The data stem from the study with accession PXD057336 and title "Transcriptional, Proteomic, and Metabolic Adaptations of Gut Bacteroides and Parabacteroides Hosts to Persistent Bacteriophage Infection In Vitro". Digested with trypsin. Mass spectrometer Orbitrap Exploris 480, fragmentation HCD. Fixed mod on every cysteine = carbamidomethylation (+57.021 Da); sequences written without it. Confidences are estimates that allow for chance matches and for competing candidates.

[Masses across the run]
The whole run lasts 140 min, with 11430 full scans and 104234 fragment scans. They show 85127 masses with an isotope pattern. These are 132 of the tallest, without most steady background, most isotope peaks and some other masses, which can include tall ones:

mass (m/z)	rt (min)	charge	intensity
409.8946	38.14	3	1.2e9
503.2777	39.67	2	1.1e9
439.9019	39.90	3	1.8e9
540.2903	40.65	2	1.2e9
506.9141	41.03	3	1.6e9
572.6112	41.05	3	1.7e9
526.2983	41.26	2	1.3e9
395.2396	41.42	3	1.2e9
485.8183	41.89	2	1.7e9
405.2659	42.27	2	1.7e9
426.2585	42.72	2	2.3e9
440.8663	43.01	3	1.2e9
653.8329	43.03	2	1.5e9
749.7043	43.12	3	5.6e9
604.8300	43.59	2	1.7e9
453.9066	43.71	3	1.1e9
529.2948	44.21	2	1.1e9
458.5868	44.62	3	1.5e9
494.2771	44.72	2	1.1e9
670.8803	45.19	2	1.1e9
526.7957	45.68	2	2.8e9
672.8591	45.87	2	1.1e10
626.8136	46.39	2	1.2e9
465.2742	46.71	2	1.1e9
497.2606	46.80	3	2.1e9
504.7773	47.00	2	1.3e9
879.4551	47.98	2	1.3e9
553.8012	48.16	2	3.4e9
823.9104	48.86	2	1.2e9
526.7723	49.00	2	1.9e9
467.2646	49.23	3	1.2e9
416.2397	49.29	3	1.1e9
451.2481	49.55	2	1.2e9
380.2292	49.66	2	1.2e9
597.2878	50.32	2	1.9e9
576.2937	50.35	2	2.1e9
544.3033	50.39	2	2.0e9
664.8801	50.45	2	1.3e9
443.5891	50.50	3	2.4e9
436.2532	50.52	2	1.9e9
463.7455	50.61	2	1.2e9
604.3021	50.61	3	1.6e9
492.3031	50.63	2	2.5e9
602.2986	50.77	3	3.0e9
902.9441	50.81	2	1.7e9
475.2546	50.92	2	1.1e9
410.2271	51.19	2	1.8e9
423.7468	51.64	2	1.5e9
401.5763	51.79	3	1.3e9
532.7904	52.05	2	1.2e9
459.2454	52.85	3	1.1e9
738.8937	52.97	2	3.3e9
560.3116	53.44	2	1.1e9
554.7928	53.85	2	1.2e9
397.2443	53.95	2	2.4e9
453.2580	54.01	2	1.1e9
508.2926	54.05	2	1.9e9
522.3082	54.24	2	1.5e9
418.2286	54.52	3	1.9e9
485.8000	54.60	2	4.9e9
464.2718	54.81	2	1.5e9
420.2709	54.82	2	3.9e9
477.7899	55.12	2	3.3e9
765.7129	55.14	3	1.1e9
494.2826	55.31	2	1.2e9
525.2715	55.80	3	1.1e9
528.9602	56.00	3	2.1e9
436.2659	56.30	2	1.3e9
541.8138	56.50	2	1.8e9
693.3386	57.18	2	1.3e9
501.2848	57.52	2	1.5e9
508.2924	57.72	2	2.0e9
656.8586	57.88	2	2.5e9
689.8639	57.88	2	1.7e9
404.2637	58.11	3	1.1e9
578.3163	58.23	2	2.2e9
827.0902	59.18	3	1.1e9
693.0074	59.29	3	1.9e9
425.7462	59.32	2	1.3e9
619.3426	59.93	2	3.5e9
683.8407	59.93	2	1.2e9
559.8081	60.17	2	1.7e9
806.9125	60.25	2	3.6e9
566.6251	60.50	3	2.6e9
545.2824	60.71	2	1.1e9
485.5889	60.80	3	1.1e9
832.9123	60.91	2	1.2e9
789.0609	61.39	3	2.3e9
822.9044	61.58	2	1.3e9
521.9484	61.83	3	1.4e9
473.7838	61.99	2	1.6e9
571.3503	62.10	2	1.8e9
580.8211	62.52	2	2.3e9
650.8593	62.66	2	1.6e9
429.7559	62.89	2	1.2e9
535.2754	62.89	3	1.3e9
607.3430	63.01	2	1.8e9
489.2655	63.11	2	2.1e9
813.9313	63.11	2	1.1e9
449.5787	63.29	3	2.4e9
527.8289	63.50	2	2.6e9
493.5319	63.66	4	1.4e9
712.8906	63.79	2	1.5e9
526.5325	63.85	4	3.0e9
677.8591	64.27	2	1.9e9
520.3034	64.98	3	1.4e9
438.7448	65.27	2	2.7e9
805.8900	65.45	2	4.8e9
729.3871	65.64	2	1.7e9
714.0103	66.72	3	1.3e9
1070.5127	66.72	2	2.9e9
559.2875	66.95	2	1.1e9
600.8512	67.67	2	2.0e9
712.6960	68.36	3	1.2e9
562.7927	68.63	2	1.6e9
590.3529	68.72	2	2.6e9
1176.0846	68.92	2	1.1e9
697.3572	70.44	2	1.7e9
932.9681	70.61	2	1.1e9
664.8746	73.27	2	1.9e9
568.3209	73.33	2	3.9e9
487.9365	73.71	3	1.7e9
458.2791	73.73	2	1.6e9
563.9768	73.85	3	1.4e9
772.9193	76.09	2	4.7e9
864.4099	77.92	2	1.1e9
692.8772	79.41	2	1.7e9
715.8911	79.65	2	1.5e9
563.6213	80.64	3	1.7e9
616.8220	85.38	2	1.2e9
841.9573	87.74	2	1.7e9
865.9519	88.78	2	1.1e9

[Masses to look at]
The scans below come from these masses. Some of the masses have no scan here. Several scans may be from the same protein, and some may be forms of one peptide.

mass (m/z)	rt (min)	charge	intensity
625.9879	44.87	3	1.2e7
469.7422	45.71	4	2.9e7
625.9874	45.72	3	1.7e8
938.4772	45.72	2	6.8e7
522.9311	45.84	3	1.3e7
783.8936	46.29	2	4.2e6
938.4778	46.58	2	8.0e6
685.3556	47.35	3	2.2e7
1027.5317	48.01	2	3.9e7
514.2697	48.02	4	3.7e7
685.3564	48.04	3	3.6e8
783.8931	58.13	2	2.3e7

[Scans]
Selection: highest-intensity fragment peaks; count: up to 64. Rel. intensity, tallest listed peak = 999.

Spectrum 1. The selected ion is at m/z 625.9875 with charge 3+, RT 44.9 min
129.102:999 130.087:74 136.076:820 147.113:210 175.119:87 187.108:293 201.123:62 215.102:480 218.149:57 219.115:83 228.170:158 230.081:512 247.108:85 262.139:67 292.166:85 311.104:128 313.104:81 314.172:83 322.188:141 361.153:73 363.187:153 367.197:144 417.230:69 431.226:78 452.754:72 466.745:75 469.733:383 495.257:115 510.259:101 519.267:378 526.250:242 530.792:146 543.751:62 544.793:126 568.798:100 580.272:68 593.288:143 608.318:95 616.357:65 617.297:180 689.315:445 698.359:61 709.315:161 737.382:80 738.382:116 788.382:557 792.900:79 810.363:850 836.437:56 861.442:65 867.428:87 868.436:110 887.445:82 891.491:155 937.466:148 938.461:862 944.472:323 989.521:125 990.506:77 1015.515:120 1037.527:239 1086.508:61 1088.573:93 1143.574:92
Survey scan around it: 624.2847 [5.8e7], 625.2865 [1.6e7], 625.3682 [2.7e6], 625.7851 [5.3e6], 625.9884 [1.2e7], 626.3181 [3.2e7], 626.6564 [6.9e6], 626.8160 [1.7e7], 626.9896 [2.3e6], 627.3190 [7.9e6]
Peptide call: YKKPTDGAAGVVYYTDK
Confidence in the match: confident
Explained peaks: [(129.102, "y1-H2O"), (130.087, "y1-NH3"), (136.076, "Imm-Y"), (147.113, "y1"), (262.139, "y2"), (292.166, "b2"), (363.187, "y3"), (367.197, "b6++"), (431.226, "b8++"), (466.745, "b9++"), (495.257, "b10++"), (526.250, "y4"), (544.793, "b11++"), (689.315, "y5"), (788.382, "y6"), (792.900, "y15++"), (861.442, "b8"), (887.445, "y7"), (944.472, "y8"), (1015.515, "y9"), (1088.573, "b11"), (1143.574, "y11")]
Likely also present: DVVKTEEEFR (2+, m/z 626.31): y1 175.119, b2 215.102, b3 314.172, y2 322.188, y4 580.272, y5 709.315, y6 810.363, y7 938.461, y8 1037.527

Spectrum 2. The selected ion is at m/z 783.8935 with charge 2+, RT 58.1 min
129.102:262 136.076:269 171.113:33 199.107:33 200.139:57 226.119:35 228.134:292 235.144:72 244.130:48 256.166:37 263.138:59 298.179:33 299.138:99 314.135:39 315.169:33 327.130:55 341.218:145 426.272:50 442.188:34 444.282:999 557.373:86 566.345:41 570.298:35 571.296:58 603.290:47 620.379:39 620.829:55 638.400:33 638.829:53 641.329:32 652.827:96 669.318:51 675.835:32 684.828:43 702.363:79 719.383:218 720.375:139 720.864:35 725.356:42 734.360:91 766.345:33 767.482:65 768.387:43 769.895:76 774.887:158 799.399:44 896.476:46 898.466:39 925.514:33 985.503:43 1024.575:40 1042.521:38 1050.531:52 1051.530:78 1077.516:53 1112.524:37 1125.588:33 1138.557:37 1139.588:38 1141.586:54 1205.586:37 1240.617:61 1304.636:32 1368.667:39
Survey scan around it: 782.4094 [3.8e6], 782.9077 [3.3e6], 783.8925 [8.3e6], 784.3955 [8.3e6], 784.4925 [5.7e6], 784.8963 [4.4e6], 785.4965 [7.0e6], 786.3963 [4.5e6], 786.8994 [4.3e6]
Peptide call: no reliable match

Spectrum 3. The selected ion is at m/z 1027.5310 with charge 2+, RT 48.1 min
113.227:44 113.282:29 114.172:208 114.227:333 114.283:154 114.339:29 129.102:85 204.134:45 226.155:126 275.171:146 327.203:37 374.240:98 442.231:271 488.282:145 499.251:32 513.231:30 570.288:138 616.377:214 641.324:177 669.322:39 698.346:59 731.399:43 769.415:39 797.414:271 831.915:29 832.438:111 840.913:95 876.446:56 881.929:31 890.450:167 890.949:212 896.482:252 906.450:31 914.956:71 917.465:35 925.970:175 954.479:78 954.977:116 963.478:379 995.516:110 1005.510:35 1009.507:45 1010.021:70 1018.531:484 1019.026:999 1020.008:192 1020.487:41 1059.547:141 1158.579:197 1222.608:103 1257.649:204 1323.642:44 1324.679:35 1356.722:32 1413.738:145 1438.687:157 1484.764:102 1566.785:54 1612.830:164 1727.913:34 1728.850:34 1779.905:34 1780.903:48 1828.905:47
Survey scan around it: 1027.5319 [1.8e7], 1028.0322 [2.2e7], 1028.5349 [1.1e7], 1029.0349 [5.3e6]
Peptide call: KPTDGAAGVVYYTDKNVAGK
Confidence in the match: confident
Explained peaks: [(129.102, "y1-H2O"), (204.134, "y2"), (226.155, "b2"), (275.171, "y3"), (327.203, "b3"), (374.240, "y4"), (442.231, "b4"), (488.282, "y5"), (499.251, "b5"), (513.231, "int PTDGAA"), (570.288, "b6"), (616.377, "y6"), (641.324, "b7"), (698.346, "b8"), (731.399, "y7"), (769.415, "a9"), (797.414, "b9"), (831.915, "b16-H2O++"), (840.913, "b16++"), (881.929, "b17-NH3++"), (890.450, "b17++"), (890.949, "b17++ iso1"), (896.482, "b10"), (906.450, "y18-NH3++"), (914.956, "y18++"), (925.970, "b18++"), (954.479, "b19++"), (954.977, "y19-NH3++"), (963.478, "y19++"), (995.516, "y9"), (1018.531, "parent-H2O++"), (1019.026, "parent-NH3++"), (1059.547, "b11"), (1158.579, "y10"), (1222.608, "b12"), (1257.649, "y11"), (1356.722, "y12"), (1413.738, "y13"), (1438.687, "b14"), (1484.764, "y14"), (1566.785, "b15"), (1612.830, "y16"), (1779.905, "b17"), (1780.903, "b17 iso1"), (1828.905, "y18")]

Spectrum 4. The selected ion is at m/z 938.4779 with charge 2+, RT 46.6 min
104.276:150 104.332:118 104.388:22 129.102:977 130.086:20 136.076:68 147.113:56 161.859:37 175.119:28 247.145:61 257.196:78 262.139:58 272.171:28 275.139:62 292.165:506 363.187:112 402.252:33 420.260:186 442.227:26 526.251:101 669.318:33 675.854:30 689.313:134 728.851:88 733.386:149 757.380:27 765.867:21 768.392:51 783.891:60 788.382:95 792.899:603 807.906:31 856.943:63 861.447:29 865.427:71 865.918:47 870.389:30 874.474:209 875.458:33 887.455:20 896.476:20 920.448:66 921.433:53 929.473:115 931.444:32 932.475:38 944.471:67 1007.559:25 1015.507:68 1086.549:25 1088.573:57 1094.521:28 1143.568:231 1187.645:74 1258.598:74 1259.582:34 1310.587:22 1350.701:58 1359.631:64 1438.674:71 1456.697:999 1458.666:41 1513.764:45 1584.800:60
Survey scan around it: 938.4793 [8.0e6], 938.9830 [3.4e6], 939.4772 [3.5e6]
Same neutral mass as scan 1, in a different charge state, but 2 min later. Recurring here: that scan's y4, y5, y6, y7, y8, y9, y11 and y15++.
Peptide call: YKKPTDGAAGVVYYTDK
Confidence in the match: confident
Explained peaks: [(129.102, "y1-H2O"), (130.086, "y1-NH3"), (136.076, "Imm-Y"), (147.113, "y1"), (257.196, "int KK"), (262.139, "y2"), (275.139, "b2-NH3"), (292.165, "b2"), (363.187, "y3"), (402.252, "b3-H2O"), (420.260, "b3"), (442.227, "int KPTD"), (526.251, "y4"), (675.854, "b13++"), (689.313, "y5"), (728.851, "y14++"), (733.386, "b6"), (757.380, "b14++"), (783.891, "y15-H2O++"), (788.382, "y6"), (792.899, "y15++"), (807.906, "b15++"), (856.943, "y16++"), (861.447, "b8"), (865.427, "b16++"), (887.455, "y7"), (929.473, "parent-H2O++"), (932.475, "b9"), (944.471, "y8"), (1015.507, "y9"), (1086.549, "y10"), (1088.573, "b11"), (1143.568, "y11"), (1187.645, "b12"), (1258.598, "y12"), (1350.701, "b13"), (1359.631, "y13"), (1438.674, "y14-H2O"), (1456.697, "y14"), (1513.764, "b14"), (1584.800, "y15")]

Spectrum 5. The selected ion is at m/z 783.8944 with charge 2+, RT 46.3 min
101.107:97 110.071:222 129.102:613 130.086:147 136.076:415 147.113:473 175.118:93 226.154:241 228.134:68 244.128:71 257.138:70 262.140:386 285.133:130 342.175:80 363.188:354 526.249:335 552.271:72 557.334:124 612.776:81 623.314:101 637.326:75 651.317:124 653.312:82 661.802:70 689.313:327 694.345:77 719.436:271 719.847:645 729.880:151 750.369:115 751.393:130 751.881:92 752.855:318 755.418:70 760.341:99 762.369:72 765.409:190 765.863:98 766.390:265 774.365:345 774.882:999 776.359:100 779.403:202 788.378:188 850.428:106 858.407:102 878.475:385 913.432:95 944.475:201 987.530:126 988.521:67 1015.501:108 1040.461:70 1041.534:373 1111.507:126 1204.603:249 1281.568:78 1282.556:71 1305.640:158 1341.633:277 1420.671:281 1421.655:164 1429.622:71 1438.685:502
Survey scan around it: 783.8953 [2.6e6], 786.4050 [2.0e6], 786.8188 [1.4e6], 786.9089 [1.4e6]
Against scan 1, this peptide measures about 309.17 Da lighter. Recurring here: that scan's y1, y2, y3, y4, y5, y6, y8 and y9. Moved by the same mass: scan 1's b8 to 552.271 (b6 here), b11 to 779.403 (b9 here).
Peptide call: KPTD(-h2o)GAAGVVYYTDK
Confidence in the match: tentative
Not ruled out: KPT(-h2o)DGAAGVVYYTDK [doubtful]
The doubt is over which residue is modified.
Explained peaks, assuming the first: [(101.107, "a1"), (129.102, "y1-H2O"), (130.086, "y1-NH3"), (136.076, "Imm-Y"), (147.113, "y1"), (226.154, "b2"), (228.134, "int AGV"), (244.128, "y2-H2O"), (262.140, "y2"), (363.188, "y3"), (526.249, "y4"), (552.271, "b6"), (623.314, "b7"), (689.313, "y5"), (719.847, "y14++"), (762.369, "b9-NH3"), (774.882, "parent-H2O++"), (779.403, "b9"), (788.378, "y6"), (878.475, "b10"), (944.475, "y8"), (1015.501, "y9"), (1041.534, "b11"), (1204.603, "b12"), (1305.640, "b13"), (1341.633, "y13"), (1420.671, "b14"), (1421.655, "y14-NH3"), (1438.685, "y14")]

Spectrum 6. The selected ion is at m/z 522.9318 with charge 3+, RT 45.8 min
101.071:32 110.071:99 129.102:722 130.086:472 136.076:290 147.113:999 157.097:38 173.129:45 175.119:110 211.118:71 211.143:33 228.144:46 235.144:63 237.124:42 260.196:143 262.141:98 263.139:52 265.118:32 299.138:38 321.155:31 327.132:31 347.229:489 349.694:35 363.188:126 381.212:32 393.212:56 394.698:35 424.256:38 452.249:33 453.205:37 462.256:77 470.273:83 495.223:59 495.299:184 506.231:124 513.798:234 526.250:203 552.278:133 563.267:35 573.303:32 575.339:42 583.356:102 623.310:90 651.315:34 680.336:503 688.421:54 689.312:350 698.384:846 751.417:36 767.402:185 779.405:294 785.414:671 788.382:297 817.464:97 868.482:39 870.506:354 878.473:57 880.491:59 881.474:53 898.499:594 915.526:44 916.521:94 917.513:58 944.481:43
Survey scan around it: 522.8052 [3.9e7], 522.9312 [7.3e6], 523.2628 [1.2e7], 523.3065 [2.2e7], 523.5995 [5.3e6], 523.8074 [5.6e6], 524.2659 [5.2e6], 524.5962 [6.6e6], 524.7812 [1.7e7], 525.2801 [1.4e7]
Relative to scan 1, this peptide measures about 309.17 Da lighter. Recurring here: scan 1's y1, y2, y3, y4, y5, y6 and y8. Moved by the same mass: that scan's b8 to 552.278 (b6 here), b11 to 779.405 (b9 here).
Peptide call: KPTD(-h2o)GAAGVVYYTDK
Confidence in the match: tentative
Not ruled out: KPT(-h2o)DGAAGVVYYTDK [doubtful]
The doubt is over which residue is modified.
Explained peaks, assuming the first: [(129.102, "y1-H2O"), (130.086, "y1-NH3"), (136.076, "Imm-Y"), (147.113, "y1"), (262.141, "y2"), (327.132, "int TD(-h2o)GA"), (363.188, "y3"), (394.698, "y6++"), (495.223, "int PTD(-h2o)GAA"), (526.250, "y4"), (552.278, "b6"), (623.310, "b7"), (680.336, "b8"), (689.312, "y5"), (779.405, "b9"), (788.382, "y6"), (878.473, "b10"), (944.481, "y8")]

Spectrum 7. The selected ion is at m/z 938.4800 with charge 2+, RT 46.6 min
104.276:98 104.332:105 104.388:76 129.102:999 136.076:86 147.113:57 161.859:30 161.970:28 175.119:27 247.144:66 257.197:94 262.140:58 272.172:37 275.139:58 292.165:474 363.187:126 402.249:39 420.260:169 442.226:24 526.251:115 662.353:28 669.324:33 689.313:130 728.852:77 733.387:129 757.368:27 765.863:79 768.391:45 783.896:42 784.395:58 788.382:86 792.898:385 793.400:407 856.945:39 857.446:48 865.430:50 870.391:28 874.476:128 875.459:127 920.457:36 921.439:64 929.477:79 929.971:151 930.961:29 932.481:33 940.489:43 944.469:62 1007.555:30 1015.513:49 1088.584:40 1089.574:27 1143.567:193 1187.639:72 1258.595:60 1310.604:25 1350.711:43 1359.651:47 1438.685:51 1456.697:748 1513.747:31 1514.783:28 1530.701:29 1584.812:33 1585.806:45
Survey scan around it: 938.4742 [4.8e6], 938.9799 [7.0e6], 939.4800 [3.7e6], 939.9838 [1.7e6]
The same precursor as scan 4 and at about the same time. The peaks in common include that scan's y9, y11, y12, y13, y14, y14++, y15++ and y16++.
Peptide call: YKKPTDGAAGVVYYTDK
Confidence in the match: confident
Explained peaks: [(129.102, "y1-H2O"), (136.076, "Imm-Y"), (147.113, "y1"), (257.197, "int KK"), (262.140, "y2"), (275.139, "b2-NH3"), (292.165, "b2"), (363.187, "y3"), (402.249, "b3-H2O"), (420.260, "b3"), (442.226, "int KPTD"), (526.251, "y4"), (689.313, "y5"), (728.852, "y14++"), (733.387, "b6"), (783.896, "y15-H2O++"), (784.395, "y15-H2O++ iso1"), (788.382, "y6"), (792.898, "y15++"), (793.400, "y15++ iso1"), (856.945, "y16++"), (857.446, "y16++ iso1"), (865.430, "b16++"), (929.477, "parent-H2O++"), (929.971, "parent-NH3++"), (932.481, "b9"), (944.469, "y8"), (1015.513, "y9"), (1143.567, "y11"), (1187.639, "b12"), (1258.595, "y12"), (1350.711, "b13"), (1359.651, "y13"), (1438.685, "y14-H2O"), (1456.697, "y14")]

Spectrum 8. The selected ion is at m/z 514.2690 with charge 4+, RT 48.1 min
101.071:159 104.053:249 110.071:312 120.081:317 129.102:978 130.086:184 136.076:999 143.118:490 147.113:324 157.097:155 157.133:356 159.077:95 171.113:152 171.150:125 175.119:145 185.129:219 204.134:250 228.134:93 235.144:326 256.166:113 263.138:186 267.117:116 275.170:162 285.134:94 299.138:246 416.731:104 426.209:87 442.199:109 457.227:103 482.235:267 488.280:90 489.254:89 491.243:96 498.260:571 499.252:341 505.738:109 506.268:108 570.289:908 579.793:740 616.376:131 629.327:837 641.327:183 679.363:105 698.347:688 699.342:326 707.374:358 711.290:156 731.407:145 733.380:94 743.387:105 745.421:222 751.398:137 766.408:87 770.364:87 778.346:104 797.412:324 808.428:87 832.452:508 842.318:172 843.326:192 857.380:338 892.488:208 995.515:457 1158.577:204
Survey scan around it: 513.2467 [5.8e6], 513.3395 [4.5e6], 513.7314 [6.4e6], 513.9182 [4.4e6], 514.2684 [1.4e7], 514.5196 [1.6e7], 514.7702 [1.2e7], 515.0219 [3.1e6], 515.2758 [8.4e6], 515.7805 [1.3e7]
Same neutral mass as scan 3, at another charge and at about the same time. Recurring here: scan 3's b9, y2, y3, y5, y6, y7, y9 and y10.
Peptide call: KPTDGAAGVVYYTDKNVAGK
Confidence in the match: confident
Explained peaks: [(129.102, "y1-H2O"), (130.086, "y1-NH3"), (136.076, "Imm-Y"), (143.118, "int VA-CO"), (147.113, "y1"), (157.097, "int GV"), (171.113, "int VA"), (204.134, "y2"), (228.134, "int AGV"), (235.144, "int VY-CO"), (256.166, "int GVV"), (263.138, "int VY"), (275.170, "y3"), (416.731, "y8++"), (488.280, "y5"), (489.254, "y9-H2O++"), (498.260, "y9++"), (499.252, "b5"), (570.289, "b6"), (579.793, "y10++"), (616.376, "y6"), (629.327, "y11++"), (641.327, "b7"), (698.347, "b8"), (707.374, "y13++"), (731.407, "y7"), (797.412, "b9"), (832.452, "y8"), (995.515, "y9"), (1158.577, "y10")]

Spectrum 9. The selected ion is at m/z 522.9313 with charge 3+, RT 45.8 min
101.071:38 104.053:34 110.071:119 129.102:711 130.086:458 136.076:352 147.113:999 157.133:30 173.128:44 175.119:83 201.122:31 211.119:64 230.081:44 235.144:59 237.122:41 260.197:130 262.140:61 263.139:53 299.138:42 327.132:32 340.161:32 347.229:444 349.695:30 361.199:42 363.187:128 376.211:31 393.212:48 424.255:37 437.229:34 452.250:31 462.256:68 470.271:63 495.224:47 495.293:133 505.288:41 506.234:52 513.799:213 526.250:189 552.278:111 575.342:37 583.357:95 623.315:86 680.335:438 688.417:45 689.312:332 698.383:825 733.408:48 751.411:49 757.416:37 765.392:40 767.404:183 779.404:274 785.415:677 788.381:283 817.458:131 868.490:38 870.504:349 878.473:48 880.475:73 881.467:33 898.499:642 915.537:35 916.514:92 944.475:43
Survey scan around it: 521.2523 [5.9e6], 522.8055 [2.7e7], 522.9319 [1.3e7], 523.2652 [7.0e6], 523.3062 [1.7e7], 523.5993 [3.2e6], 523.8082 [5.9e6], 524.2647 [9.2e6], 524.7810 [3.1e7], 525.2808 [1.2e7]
Compared with scan 1, the neutral mass is about 309.17 Da lighter. Shared peaks include that scan's y1, y2, y3, y4, y5, y6 and y8. Moved by the same mass: scan 1's b8 to 552.278 (b6 here), b11 to 779.404 (b9 here).
Peptide call: KPTD(-h2o)GAAGVVYYTDK
Confidence in the match: tentative
Not ruled out: KPT(-h2o)DGAAGVVYYTDK [doubtful]
The doubt is over which residue is modified.
Explained peaks, assuming the first: [(129.102, "y1-H2O"), (130.086, "y1-NH3"), (136.076, "Imm-Y"), (147.113, "y1"), (262.140, "y2"), (327.132, "int TD(-h2o)GA"), (363.187, "y3"), (526.250, "y4"), (552.278, "b6"), (623.315, "b7"), (680.335, "b8"), (689.312, "y5"), (751.411, "a9"), (779.404, "b9"), (788.381, "y6"), (878.473, "b10"), (944.475, "y8")]

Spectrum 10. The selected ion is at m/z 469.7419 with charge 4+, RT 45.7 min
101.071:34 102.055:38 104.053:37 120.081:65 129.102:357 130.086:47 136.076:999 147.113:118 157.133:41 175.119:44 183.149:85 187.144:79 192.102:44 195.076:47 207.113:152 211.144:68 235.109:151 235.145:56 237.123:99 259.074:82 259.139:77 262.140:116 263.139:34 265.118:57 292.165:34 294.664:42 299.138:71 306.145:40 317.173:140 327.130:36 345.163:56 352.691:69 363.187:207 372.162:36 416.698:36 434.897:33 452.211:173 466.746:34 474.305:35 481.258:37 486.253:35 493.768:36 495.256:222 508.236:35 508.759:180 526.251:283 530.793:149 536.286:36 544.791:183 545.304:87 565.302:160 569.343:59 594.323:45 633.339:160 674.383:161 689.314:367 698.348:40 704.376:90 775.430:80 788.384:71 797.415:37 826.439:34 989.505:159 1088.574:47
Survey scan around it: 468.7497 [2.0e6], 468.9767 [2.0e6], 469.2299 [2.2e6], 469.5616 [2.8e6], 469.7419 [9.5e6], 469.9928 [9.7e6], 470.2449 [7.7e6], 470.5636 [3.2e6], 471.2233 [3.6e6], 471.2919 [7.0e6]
The same neutral mass as scan 1, in a different charge state. Recurring here: that scan's b11, b11++, y1, y2, y3, y4, y5 and y6.
Peptide call: YKKPTDGAAGVVYYTDK
Confidence in the match: confident
Explained peaks: [(129.102, "y1-H2O"), (130.086, "y1-NH3"), (136.076, "Imm-Y"), (147.113, "y1"), (235.145, "int VY-CO"), (237.123, "int YT-CO"), (262.140, "y2"), (263.139, "int VY"), (265.118, "int YT"), (292.165, "b2"), (345.163, "y5++"), (363.187, "y3"), (466.746, "b9++"), (486.253, "b10-H2O++"), (495.256, "b10++"), (508.236, "y4-H2O"), (526.251, "y4"), (544.791, "b11++"), (594.323, "b12++"), (689.314, "y5"), (788.384, "y6"), (989.505, "b10"), (1088.574, "b11")]

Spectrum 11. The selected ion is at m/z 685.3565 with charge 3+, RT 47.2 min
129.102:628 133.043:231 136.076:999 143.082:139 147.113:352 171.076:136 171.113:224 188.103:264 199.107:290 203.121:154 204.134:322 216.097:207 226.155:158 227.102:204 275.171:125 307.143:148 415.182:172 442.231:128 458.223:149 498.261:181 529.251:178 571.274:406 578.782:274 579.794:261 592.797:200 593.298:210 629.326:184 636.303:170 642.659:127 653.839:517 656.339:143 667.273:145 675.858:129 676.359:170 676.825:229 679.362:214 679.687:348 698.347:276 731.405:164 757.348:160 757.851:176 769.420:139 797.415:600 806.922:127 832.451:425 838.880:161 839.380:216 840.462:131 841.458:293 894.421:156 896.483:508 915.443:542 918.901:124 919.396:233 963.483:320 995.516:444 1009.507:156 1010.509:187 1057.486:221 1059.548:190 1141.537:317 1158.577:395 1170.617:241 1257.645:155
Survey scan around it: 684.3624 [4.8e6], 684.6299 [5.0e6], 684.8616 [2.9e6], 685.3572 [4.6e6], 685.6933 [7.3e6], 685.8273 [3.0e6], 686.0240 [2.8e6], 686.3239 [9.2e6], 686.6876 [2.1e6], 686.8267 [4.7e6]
The same neutral mass as scan 3, in a different charge state. Recurring here: that scan's b11, y2, y3, y7, y9, y10, y11 and y19++.
Peptide call: KPTDGAAGVVYYTDKNVAGK
Confidence in the match: confident
Explained peaks: [(129.102, "y1-H2O"), (136.076, "Imm-Y"), (143.082, "int AA"), (147.113, "y1"), (171.113, "int VA"), (199.107, "int PT"), (204.134, "y2"), (226.155, "b2"), (275.171, "y3"), (442.231, "b4"), (498.261, "y9++"), (579.794, "y10++"), (629.326, "y11++"), (642.659, "y19+++"), (679.687, "parent-NH3+++"), (698.347, "b8"), (731.405, "y7"), (769.420, "a9"), (797.415, "b9"), (806.922, "y16++"), (832.451, "y8"), (896.483, "b10"), (963.483, "y19++"), (995.516, "y9"), (1059.548, "b11"), (1158.577, "y10"), (1257.645, "y11")]

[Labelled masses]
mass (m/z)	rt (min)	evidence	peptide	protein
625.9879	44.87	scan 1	YKKPTDGAAGVVYYTDK	Cell surface protein (A0AAQ0LIL2)
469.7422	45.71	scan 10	YKKPTDGAAGVVYYTDK	Cell surface protein (A0AAQ0LIL2)
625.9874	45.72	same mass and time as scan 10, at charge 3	YKKPTDGAAGVVYYTDK	Cell surface protein (A0AAQ0LIL2)
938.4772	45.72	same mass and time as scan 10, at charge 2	YKKPTDGAAGVVYYTDK	Cell surface protein (A0AAQ0LIL2)
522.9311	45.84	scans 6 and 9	KPTD(-h2o)GAAGVVYYTDK (site uncertain)	Cell surface protein (A0AAQ0LIL2)
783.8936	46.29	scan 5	KPTD(-h2o)GAAGVVYYTDK (site uncertain)	Cell surface protein (A0AAQ0LIL2)
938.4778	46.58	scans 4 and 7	YKKPTDGAAGVVYYTDK	Cell surface protein (A0AAQ0LIL2)
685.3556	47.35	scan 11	KPTDGAAGVVYYTDKNVAGK	Cell surface protein (A0AAQ0LIL2)
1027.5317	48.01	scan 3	KPTDGAAGVVYYTDKNVAGK	Cell surface protein (A0AAQ0LIL2)
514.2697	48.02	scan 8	KPTDGAAGVVYYTDKNVAGK	Cell surface protein (A0AAQ0LIL2)
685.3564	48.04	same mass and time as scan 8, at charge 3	KPTDGAAGVVYYTDKNVAGK	Cell surface protein (A0AAQ0LIL2)
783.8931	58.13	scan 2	unknown	-

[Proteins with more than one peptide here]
- Scans 1, 3, 4, 5, 6, 7, 8, 9, 10 and 11: 3 peptides of Cell surface protein (DWX27_23740, A0AAQ0LIL2, Bacteroides intestinalis). These scans cover residues 716-737 of its 1050 residues.